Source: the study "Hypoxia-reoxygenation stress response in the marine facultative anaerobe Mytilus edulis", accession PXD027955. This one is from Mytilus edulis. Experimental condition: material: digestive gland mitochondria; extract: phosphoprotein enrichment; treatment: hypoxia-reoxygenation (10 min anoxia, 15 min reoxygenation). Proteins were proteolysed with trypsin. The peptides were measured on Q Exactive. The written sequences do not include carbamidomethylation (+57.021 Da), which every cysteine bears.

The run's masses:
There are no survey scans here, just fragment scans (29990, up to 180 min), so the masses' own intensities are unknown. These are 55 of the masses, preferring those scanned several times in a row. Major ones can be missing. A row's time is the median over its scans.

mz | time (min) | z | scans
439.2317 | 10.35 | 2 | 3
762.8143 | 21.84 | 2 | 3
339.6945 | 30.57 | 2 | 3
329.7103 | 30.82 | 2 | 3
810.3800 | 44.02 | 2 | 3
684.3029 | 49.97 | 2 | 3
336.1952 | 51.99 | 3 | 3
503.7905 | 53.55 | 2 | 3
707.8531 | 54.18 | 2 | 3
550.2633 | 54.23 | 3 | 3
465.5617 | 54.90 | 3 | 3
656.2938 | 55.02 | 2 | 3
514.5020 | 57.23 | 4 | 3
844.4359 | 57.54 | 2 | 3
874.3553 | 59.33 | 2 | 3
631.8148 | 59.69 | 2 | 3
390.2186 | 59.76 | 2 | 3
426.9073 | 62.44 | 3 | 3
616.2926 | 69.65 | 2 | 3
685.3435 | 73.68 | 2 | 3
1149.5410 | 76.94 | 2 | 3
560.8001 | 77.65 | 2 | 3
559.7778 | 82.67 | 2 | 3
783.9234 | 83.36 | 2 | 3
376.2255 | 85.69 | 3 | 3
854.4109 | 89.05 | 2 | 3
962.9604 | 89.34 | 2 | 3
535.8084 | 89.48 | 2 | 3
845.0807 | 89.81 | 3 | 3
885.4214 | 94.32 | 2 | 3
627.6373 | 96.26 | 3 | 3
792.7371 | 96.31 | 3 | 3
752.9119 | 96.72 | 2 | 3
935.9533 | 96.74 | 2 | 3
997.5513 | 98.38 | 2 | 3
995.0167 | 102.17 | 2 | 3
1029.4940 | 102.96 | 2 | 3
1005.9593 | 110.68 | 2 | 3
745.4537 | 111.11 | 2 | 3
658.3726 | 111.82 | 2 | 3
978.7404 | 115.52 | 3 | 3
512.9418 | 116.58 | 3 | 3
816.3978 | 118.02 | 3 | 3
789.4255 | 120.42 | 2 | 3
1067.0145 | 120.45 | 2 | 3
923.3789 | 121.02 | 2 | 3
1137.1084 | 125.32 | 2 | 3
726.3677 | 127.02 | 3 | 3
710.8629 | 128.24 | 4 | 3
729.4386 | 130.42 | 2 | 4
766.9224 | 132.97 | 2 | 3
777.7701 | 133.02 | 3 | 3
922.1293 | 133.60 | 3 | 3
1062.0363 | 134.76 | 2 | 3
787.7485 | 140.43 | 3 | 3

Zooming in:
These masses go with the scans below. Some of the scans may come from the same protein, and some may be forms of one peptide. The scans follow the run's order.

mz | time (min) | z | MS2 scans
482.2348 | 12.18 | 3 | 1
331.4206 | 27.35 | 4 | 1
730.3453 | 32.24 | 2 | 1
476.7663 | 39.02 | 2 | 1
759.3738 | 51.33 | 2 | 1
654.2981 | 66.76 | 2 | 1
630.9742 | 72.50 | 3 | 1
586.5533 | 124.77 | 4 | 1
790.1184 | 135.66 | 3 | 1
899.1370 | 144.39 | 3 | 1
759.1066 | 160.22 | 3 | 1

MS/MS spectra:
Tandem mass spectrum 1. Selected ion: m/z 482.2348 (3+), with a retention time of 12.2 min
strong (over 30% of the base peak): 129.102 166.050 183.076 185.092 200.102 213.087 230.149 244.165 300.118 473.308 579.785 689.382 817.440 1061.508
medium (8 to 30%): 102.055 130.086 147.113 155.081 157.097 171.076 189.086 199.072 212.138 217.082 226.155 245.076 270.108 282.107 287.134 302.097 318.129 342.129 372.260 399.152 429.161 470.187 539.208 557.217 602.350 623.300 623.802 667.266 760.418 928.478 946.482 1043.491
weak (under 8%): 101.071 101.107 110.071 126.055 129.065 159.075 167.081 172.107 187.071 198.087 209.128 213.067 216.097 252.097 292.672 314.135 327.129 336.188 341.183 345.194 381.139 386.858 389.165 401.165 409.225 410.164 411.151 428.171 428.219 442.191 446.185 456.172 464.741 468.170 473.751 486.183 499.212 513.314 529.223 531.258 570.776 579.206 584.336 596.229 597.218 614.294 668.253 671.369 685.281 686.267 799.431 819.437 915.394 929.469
Fragment matches: [(101.071, "immonium Q"), (101.107, "immonium K"), (102.055, "immonium E"), (129.065, "internal GA"), (129.102, "y1-H2O"), (130.086, "y1-NH3"), (147.113, "y1"), (157.097, "internal SP-CO"), (159.075, "internal AS"), (167.081, "internal SP-H2O"), (172.107, "a2"), (183.076, "b2-NH3"), (185.092, "internal SP"), (187.071, "internal EG"), (189.086, "internal SE-CO"), (198.087, "internal QS-H2O"), (199.072, "internal SE-H2O"), (200.102, "b2"), (212.138, "internal TK-H2O"), (213.087, "internal PD"), (216.097, "internal QS"), (217.082, "internal SE"), (226.155, "y2-H2O"), (230.149, "internal TK"), (244.165, "y2"), (245.076, "internal DE"), (270.108, "b3-NH3"), (282.107, "internal SPD-H2O"), (287.134, "b3"), (292.672, "y5-H2O++"), (300.118, "internal SPD"), (302.097, "internal DEG"), (318.129, "internal SET"), (336.188, "y6-H2O++"), (342.129, "internal PDE"), (345.194, "y6++"), (372.260, "y3"), (386.858, "y11+++"), (389.165, "internal ASET"), (399.152, "internal PDEG"), (409.225, "y8++"), (429.161, "internal SPDE"), (464.741, "y9-H2O++"), (470.187, "internal PDEGA"), (473.308, "y4"), (499.212, "b5"), (531.258, "y10++"), (557.217, "internal PDEGAS"), (570.776, "y11-H2O++"), (579.785, "y11++"), (584.336, "y5-H2O"), (602.350, "y5"), (614.294, "y12-H2O++"), (623.300, "y12++"), (623.802, "y12++ isotope"), (667.266, "b7-H2O"), (668.253, "b7-NH3"), (671.369, "y6-H2O"), (685.281, "b7"), (689.382, "y6"), (760.418, "y7"), (799.431, "y8-H2O"), (817.440, "y8"), (928.478, "y9-H2O"), (946.482, "y9"), (1043.491, "y10-H2O"), (1061.508, "y10")]
Likeliest peptide: AQSPDEGASETKPK
Estimated probability: 99%
Source protein: Uncharacterized protein (MEDL_24099, A0A8S3RLA1)

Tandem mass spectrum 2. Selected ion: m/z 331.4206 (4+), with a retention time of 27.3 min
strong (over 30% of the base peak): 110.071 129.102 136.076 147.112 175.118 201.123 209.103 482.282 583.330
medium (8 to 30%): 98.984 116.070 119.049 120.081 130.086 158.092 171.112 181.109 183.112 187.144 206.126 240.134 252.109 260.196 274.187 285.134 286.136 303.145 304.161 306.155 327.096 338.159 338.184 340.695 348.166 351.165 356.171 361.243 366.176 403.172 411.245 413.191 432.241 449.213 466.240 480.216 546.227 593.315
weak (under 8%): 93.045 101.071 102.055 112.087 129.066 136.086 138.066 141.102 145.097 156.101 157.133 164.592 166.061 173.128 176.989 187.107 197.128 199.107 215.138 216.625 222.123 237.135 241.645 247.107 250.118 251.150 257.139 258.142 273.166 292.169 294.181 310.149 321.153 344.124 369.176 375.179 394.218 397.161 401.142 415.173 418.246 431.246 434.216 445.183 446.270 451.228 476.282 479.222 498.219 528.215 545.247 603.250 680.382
Fragment matches: [(110.071, "immonium H"), (112.087, "immonium R-NH3"), (136.076, "immonium Y"), (158.092, "y1-NH3"), (171.112, "internal PT-CO"), (175.118, "y1"), (181.109, "internal AH-CO"), (199.107, "internal PT"), (201.123, "a2"), (206.126, "y3++"), (209.103, "internal AH"), (237.135, "internal HV"), (241.645, "y4++"), (251.150, "internal IH"), (252.109, "internal HN"), (274.187, "y2"), (292.169, "y5++"), (310.149, "internal TAH"), (338.184, "a3"), (340.695, "y6++"), (348.166, "b3-H2O"), (366.176, "b3"), (394.218, "y3-NH3"), (411.245, "y3"), (415.173, "internal HNY"), (480.216, "b4"), (482.282, "y4"), (583.330, "y5"), (680.382, "y6")]
Likeliest peptide: DIHNYPTAHVR
Estimated probability: 99%
Source protein: Uncharacterized protein (MEDL_24099, A0A8S3RLA1)

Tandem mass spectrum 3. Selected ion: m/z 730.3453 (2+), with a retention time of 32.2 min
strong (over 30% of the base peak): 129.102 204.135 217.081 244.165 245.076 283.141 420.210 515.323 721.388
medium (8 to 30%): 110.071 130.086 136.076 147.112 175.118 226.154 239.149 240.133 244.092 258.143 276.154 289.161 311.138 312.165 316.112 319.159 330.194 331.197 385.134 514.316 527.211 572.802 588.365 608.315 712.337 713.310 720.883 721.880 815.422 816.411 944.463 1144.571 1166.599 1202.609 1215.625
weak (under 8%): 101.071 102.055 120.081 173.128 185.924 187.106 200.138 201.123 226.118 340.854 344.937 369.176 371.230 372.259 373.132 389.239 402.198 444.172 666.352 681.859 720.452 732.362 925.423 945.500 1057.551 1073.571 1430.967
Fragment matches: [(102.055, "immonium E"), (129.102, "y1-H2O"), (130.086, "y1-NH3"), (147.112, "y1"), (217.081, "a2"), (226.154, "y2-H2O"), (244.165, "y2"), (245.076, "b2"), (316.112, "b3"), (372.259, "y3"), (373.132, "internal ENE"), (385.134, "b4-H2O"), (444.172, "internal NEEA"), (608.315, "y11++"), (815.422, "y7"), (944.463, "y8"), (1057.551, "y9"), (1144.571, "y10"), (1215.625, "y11")]
Likeliest peptide: DEASLENEEAKPK
Estimated probability: 90%
Source protein: Uncharacterized protein (MEDL_24099, A0A8S3RLA1)

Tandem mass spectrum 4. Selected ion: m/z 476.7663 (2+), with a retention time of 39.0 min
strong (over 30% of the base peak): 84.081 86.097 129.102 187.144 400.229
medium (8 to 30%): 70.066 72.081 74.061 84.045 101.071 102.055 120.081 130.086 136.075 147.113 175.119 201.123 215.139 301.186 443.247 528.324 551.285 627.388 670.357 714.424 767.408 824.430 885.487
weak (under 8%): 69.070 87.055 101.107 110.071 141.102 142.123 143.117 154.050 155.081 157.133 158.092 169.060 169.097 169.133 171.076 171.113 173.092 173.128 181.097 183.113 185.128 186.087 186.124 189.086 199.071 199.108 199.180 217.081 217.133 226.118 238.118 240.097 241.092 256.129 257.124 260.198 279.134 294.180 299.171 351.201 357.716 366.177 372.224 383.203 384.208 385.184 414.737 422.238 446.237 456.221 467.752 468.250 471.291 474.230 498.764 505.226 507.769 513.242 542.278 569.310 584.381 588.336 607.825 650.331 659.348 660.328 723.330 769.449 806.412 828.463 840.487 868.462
Fragment matches: [(70.066, "immonium P"), (74.061, "immonium T"), (84.081, "immonium K-NH3"), (101.107, "a1"), (120.081, "immonium F"), (129.102, "y1-H2O"), (130.086, "y1-NH3"), (147.113, "y1"), (169.097, "b2-NH3"), (186.124, "b2"), (238.118, "internal GPT-H2O"), (256.129, "internal GPT"), (294.180, "y2"), (351.201, "y3"), (384.208, "y7++"), (422.238, "y4"), (467.752, "precursor-H2O++"), (468.250, "precursor-NH3++"), (474.230, "internal PTFAG"), (569.310, "y5"), (659.348, "b7"), (670.357, "y6"), (767.408, "y7"), (806.412, "b8"), (824.430, "y8")]
Likeliest peptide: KGPTFAGFK
Estimated probability: 99%
Source protein: Uncharacterized protein (MEDL_24099, A0A8S3RLA1)
Likely also present: TLLSEGNSVKPQR (3+), giving y1 175.119, b2 215.139, y3 400.229, y4 528.324, y5 627.388, y6 714.424, y7 828.463, y8 885.487

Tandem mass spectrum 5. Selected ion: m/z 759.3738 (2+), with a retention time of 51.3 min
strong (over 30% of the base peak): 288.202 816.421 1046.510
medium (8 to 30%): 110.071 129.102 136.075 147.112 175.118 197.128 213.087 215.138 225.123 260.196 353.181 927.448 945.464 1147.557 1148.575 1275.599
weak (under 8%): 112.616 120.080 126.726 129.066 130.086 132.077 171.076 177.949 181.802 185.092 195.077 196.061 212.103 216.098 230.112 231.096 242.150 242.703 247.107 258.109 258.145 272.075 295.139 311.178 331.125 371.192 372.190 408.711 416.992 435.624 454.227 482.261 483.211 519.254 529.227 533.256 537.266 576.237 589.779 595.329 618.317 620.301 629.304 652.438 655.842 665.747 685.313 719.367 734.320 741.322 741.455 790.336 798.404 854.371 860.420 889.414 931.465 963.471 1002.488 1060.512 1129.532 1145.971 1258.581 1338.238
Fragment matches: [(175.118, "y1"), (212.103, "internal QT-H2O"), (213.087, "internal TE-H2O"), (215.138, "a2"), (216.098, "internal SQ"), (225.123, "b2-H2O"), (230.112, "internal QT"), (231.096, "internal TE"), (242.150, "internal IQ"), (288.202, "y2"), (331.125, "internal SQD"), (353.181, "b3-H2O"), (371.192, "b3"), (408.711, "y7++"), (454.227, "b4-H2O"), (529.227, "internal PTSQD"), (618.317, "y5"), (629.304, "y11-H2O++"), (719.367, "y6"), (798.404, "y7-H2O"), (816.421, "y7"), (927.448, "y8-H2O"), (945.464, "y8"), (1046.510, "y9"), (1147.557, "y10"), (1258.581, "y11-NH3")]
Likeliest peptide: EIQTTEPTSQDLR
Estimated probability: 99%
Source protein: ADP-ribosylation factor GTPase-activating protein AGD12,Probable ADP-ribosylation factor GTPase-activating protein AGD13 (MEDL_34579, A0A8S3ST70)

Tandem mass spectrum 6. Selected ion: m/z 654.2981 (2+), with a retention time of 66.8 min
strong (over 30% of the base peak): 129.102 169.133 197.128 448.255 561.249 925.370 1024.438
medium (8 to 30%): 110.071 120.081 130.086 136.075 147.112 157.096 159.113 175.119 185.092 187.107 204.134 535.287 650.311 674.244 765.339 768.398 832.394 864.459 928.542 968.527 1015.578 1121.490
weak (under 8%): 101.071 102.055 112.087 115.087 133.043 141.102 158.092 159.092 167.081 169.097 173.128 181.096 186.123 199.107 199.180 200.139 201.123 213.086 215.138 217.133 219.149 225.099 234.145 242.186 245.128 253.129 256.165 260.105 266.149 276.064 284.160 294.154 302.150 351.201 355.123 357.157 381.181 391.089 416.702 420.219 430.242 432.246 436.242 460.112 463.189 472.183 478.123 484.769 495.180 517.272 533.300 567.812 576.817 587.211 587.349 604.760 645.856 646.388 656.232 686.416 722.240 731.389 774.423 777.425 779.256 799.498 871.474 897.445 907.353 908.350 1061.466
Fragment matches: [(120.081, "immonium F"), (129.102, "y1-H2O"), (130.086, "y1-NH3"), (133.043, "immonium C(cam)"), (147.112, "y1"), (157.096, "internal SP-CO"), (159.113, "a2"), (167.081, "internal SP-H2O"), (169.097, "b2-H2O"), (169.133, "internal PV-CO"), (185.092, "internal SP"), (186.123, "y2-H2O"), (187.107, "b2"), (197.128, "internal PV"), (204.134, "y2"), (217.133, "internal PF-CO"), (245.128, "internal PF"), (256.165, "a3"), (260.105, "internal VC"), (266.149, "b3-H2O"), (276.064, "internal CD"), (284.160, "b3"), (302.150, "internal PFG"), (351.201, "y3"), (357.157, "internal PVC"), (391.089, "internal CDD"), (430.242, "y4-H2O"), (448.255, "y4"), (463.189, "y8++"), (472.183, "internal PVCD"), (478.123, "internal CDDS"), (517.272, "y5-H2O"), (535.287, "y5"), (561.249, "y10++"), (587.211, "internal PVCDD"), (604.760, "y11++"), (650.311, "y6"), (674.244, "internal PVCDDS"), (765.339, "y7"), (907.353, "y8-H2O"), (908.350, "y8-NH3"), (925.370, "y8"), (1024.438, "y9"), (1121.490, "y10")]
Likeliest peptide: VSPVCDDSPFGK
Estimated probability: 99%
Source protein: Uncharacterized protein (MEDL_24099, A0A8S3RLA1)

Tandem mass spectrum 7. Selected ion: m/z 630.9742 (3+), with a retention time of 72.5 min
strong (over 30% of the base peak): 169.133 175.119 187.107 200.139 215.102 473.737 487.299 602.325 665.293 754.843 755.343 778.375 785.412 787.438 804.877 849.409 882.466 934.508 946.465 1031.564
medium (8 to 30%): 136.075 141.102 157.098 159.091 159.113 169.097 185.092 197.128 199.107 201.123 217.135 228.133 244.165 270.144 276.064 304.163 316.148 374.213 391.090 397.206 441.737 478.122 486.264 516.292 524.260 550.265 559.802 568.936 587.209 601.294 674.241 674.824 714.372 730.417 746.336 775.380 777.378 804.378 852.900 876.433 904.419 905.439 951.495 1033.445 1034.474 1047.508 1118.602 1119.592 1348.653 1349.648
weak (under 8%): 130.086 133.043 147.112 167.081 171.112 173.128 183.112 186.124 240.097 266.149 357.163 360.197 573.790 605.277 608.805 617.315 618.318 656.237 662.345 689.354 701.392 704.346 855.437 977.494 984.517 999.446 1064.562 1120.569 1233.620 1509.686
Compared with scan 6, this peptide measures about 583.32 Da heavier. Recurring here: that scan's b2. Shifted by that mass: scan 6's y1 to 730.417 (y6 here), y2 to 787.438 (y7 here), y3 to 934.508 (y8 here), y4 to 1031.564 (y9 here), y5 to 1118.602 (y10 here).
Fragment matches: [(133.043, "immonium C(cam)"), (159.113, "a2"), (169.097, "b2-H2O"), (175.119, "y1"), (187.107, "b2"), (266.149, "b3-H2O"), (374.213, "y3"), (391.090, "internal CDD"), (478.122, "internal CDDS"), (487.299, "y4"), (516.292, "y9++"), (559.802, "y10++"), (568.936, "y15+++"), (587.209, "internal PVCDD"), (602.325, "y5"), (608.805, "y11-NH3++"), (617.315, "y11++"), (674.241, "internal PVCDDS"), (674.824, "y12++"), (730.417, "y6"), (746.336, "y13-NH3++"), (754.843, "y13++"), (755.343, "y13++ isotope"), (787.438, "y7"), (804.378, "y14++"), (804.877, "y14++ isotope"), (852.900, "y15++"), (934.508, "y8"), (1031.564, "y9"), (1118.602, "y10"), (1233.620, "y11"), (1348.653, "y12"), (1349.648, "y12 isotope")]
Likeliest peptide: VSPVCDDSPFGKDIQAR
Estimated probability: 99%
Source protein: Uncharacterized protein (MEDL_24099, A0A8S3RLA1)

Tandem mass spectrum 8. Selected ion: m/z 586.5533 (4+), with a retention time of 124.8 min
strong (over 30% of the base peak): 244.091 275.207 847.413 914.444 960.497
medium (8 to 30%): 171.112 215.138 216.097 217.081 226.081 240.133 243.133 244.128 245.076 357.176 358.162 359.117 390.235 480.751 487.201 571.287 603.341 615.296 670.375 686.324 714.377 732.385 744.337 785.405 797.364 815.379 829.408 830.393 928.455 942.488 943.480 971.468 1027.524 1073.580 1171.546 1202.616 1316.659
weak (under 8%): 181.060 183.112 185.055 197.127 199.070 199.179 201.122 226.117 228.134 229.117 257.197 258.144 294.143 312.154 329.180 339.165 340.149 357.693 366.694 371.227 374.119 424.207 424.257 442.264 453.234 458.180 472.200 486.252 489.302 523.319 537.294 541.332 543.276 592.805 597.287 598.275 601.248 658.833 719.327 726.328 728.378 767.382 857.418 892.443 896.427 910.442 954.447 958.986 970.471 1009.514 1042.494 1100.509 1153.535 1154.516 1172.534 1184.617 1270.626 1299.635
Fragment matches: [(171.112, "b2"), (201.122, "internal LD-CO"), (215.138, "internal IE-CO"), (216.097, "internal NE-CO"), (217.081, "internal ED-CO"), (226.081, "internal NE-H2O"), (228.134, "internal IN"), (229.117, "internal LD"), (240.133, "internal EK-H2O"), (243.133, "internal IE"), (244.091, "internal NE"), (244.128, "internal DK"), (245.076, "internal ED"), (257.197, "y2-H2O"), (258.144, "internal EK"), (275.207, "y2"), (329.180, "internal AEK"), (339.165, "internal EIN-H2O"), (340.149, "internal IED-H2O"), (357.176, "internal EIN"), (357.693, "y6-H2O++"), (358.162, "internal IED"), (359.117, "internal DEN"), (366.694, "y6++"), (371.227, "internal EKI"), (374.119, "internal EDE"), (390.235, "y3"), (424.207, "y7++"), (442.264, "internal AEKI"), (472.200, "internal DEIN"), (480.751, "y8++"), (486.252, "internal KIED"), (487.201, "internal IEDE"), (489.302, "y4"), (523.319, "b5-H2O"), (537.294, "y9++"), (541.332, "b5"), (571.287, "b10++"), (592.805, "y10-H2O++"), (603.341, "y5"), (658.833, "y11++"), (670.375, "b6"), (714.377, "y6-H2O"), (732.385, "y6"), (767.382, "b7-H2O"), (785.405, "b7"), (829.408, "y7-H2O"), (830.393, "y7-NH3"), (847.413, "y7"), (896.427, "b8-H2O"), (914.444, "b8"), (942.488, "y8-H2O"), (943.480, "y8-NH3"), (960.497, "y8"), (1009.514, "b9-H2O"), (1027.524, "b9"), (1073.580, "y9"), (1184.617, "y10-H2O"), (1202.616, "y10"), (1299.635, "y11-NH3"), (1316.659, "y11")]
Likeliest peptide: VAEKIEDEINEILDENVDKK
Estimated probability: 99%
Source protein: Uncharacterized protein (MEDL_24099, A0A8S3RLA1)

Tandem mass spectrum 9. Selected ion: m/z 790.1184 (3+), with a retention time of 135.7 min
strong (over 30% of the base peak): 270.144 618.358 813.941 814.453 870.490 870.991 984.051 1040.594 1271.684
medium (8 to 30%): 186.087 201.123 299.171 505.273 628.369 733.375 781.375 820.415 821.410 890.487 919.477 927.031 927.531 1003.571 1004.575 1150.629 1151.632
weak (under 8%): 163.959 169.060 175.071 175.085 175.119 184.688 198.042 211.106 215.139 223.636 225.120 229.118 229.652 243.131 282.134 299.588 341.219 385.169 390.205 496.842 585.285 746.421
Fragment matches: [(175.071, "b2"), (175.119, "y1"), (201.123, "internal SL"), (229.118, "internal DI"), (270.144, "b3-H2O"), (341.219, "internal LLN"), (505.273, "y5"), (618.358, "y6"), (628.369, "b6"), (733.375, "y7"), (813.941, "y16++"), (820.415, "y8"), (870.490, "y17++"), (870.991, "y17++ isotope"), (919.477, "y9"), (927.031, "y18++"), (927.531, "y18++ isotope"), (984.051, "y19++"), (1040.594, "y20++"), (1271.684, "y13")]
Likeliest peptide: SSLLNLIAQRPAAIVSDIAGTTR with an M+1 precursor
Estimated probability: 99%
Source protein: MnmE (MEDL_46574, A0A8S3TYR5)

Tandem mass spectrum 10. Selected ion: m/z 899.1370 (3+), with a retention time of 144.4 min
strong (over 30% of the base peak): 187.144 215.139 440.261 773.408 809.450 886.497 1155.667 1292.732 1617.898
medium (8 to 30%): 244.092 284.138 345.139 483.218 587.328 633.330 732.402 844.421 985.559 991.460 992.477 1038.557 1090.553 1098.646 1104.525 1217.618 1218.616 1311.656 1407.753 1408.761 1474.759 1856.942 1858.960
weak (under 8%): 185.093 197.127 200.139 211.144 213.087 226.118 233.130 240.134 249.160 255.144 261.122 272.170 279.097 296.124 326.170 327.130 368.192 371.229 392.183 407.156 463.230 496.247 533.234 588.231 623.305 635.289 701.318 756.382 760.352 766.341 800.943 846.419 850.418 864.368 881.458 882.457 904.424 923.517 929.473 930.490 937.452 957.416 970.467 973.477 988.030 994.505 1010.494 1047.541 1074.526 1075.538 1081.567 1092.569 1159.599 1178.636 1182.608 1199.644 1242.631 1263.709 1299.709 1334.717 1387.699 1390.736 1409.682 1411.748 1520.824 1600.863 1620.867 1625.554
Fragment matches: [(187.144, "a2"), (197.127, "b2-H2O"), (211.144, "internal IP"), (215.139, "b2"), (244.092, "internal DQ"), (255.144, "y2-NH3"), (272.170, "y2"), (279.097, "internal YD"), (326.170, "internal PID"), (327.130, "internal DQT-H2O"), (345.139, "internal DQT"), (392.183, "internal LYD"), (407.156, "internal YDQ"), (440.261, "y4"), (463.230, "internal PIDH"), (587.328, "y5"), (756.382, "y6-NH3"), (773.408, "y6"), (800.943, "y14-NH3++"), (809.450, "y14++"), (886.497, "y7"), (985.559, "y8"), (1098.646, "y9"), (1155.667, "y10"), (1159.599, "y20++"), (1292.732, "y11"), (1390.736, "y12-NH3"), (1407.753, "y12"), (1408.761, "y12 isotope"), (1520.824, "y13"), (1600.863, "y14-NH3"), (1617.898, "y14")]
Likeliest peptide: TLYDQTENIPIDHGLVLWFPAPR
Estimated probability: 99%
Source protein: a variant or close relative of MnmE (MEDL_46574, A0A8S3TYR5)

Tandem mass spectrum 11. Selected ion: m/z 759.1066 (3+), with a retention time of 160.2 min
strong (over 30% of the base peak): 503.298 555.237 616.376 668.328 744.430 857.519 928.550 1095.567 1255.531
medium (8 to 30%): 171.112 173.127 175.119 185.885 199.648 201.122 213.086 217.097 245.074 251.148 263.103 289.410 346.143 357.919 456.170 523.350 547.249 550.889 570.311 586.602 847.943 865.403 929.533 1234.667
Fragment matches: [(173.127, "internal IS-CO"), (175.119, "y1"), (201.122, "internal IS"), (213.086, "b2"), (456.170, "b4"), (503.298, "y4"), (555.237, "b5"), (616.376, "y5"), (668.328, "b6"), (744.430, "y6"), (857.519, "y7"), (928.550, "y8"), (1234.667, "b11")]
Likeliest peptide: DPQDVLKPLIDIALQISQLR
Estimated probability: 99%
Source protein: phosphoglucomutase (alpha-D-glucose-1,6-bisphosphate-dependent) (MEDL_30692, A0A8S3S8I1)

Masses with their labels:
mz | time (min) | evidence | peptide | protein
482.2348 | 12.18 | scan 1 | AQSPDEGASETKPK | Uncharacterized protein (A0A8S3RLA1)
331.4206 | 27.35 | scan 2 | DIHNYPTAHVR | Uncharacterized protein (A0A8S3RLA1)
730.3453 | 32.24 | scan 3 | DEASLENEEAKPK | Uncharacterized protein (A0A8S3RLA1)
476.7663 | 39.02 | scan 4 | KGPTFAGFK | Uncharacterized protein (A0A8S3RLA1)
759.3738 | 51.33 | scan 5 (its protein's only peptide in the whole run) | EIQTTEPTSQDLR | ADP-ribosylation factor GTPase-activating protein AGD12,Probable ADP-ribosylation factor GTPase-activating protein AGD13 (A0A8S3ST70) (rests on one peptide)
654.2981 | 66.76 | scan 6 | VSPVCDDSPFGK | Uncharacterized protein (A0A8S3RLA1)
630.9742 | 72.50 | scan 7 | VSPVCDDSPFGKDIQAR | Uncharacterized protein (A0A8S3RLA1)
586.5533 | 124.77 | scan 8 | VAEKIEDEINEILDENVDKK | Uncharacterized protein (A0A8S3RLA1)
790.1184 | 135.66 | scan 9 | SSLLNLIAQRPAAIVSDIAGTTR with an M+1 precursor | MnmE (A0A8S3TYR5)
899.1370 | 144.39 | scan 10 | TLYDQTENIPIDHGLVLWFPAPR | a variant or close relative of MnmE (A0A8S3TYR5)
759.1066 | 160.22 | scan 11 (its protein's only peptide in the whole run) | DPQDVLKPLIDIALQISQLR | phosphoglucomutase (alpha-D-glucose-1,6-bisphosphate-dependent) (A0A8S3S8I1) (rests on one peptide)

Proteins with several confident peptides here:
- Scans 1, 2, 3, 4, 6, 7 and 8: 7 peptides of Uncharacterized protein (MEDL_24099, A0A8S3RLA1). These scans cover residues 473-489, 539-558, 566-579, 589-601 and 635-654 of its 721 residues.
- Scans 9 and 10: 2 peptides of MnmE (MEDL_46574, A0A8S3TYR5) or of its close relatives.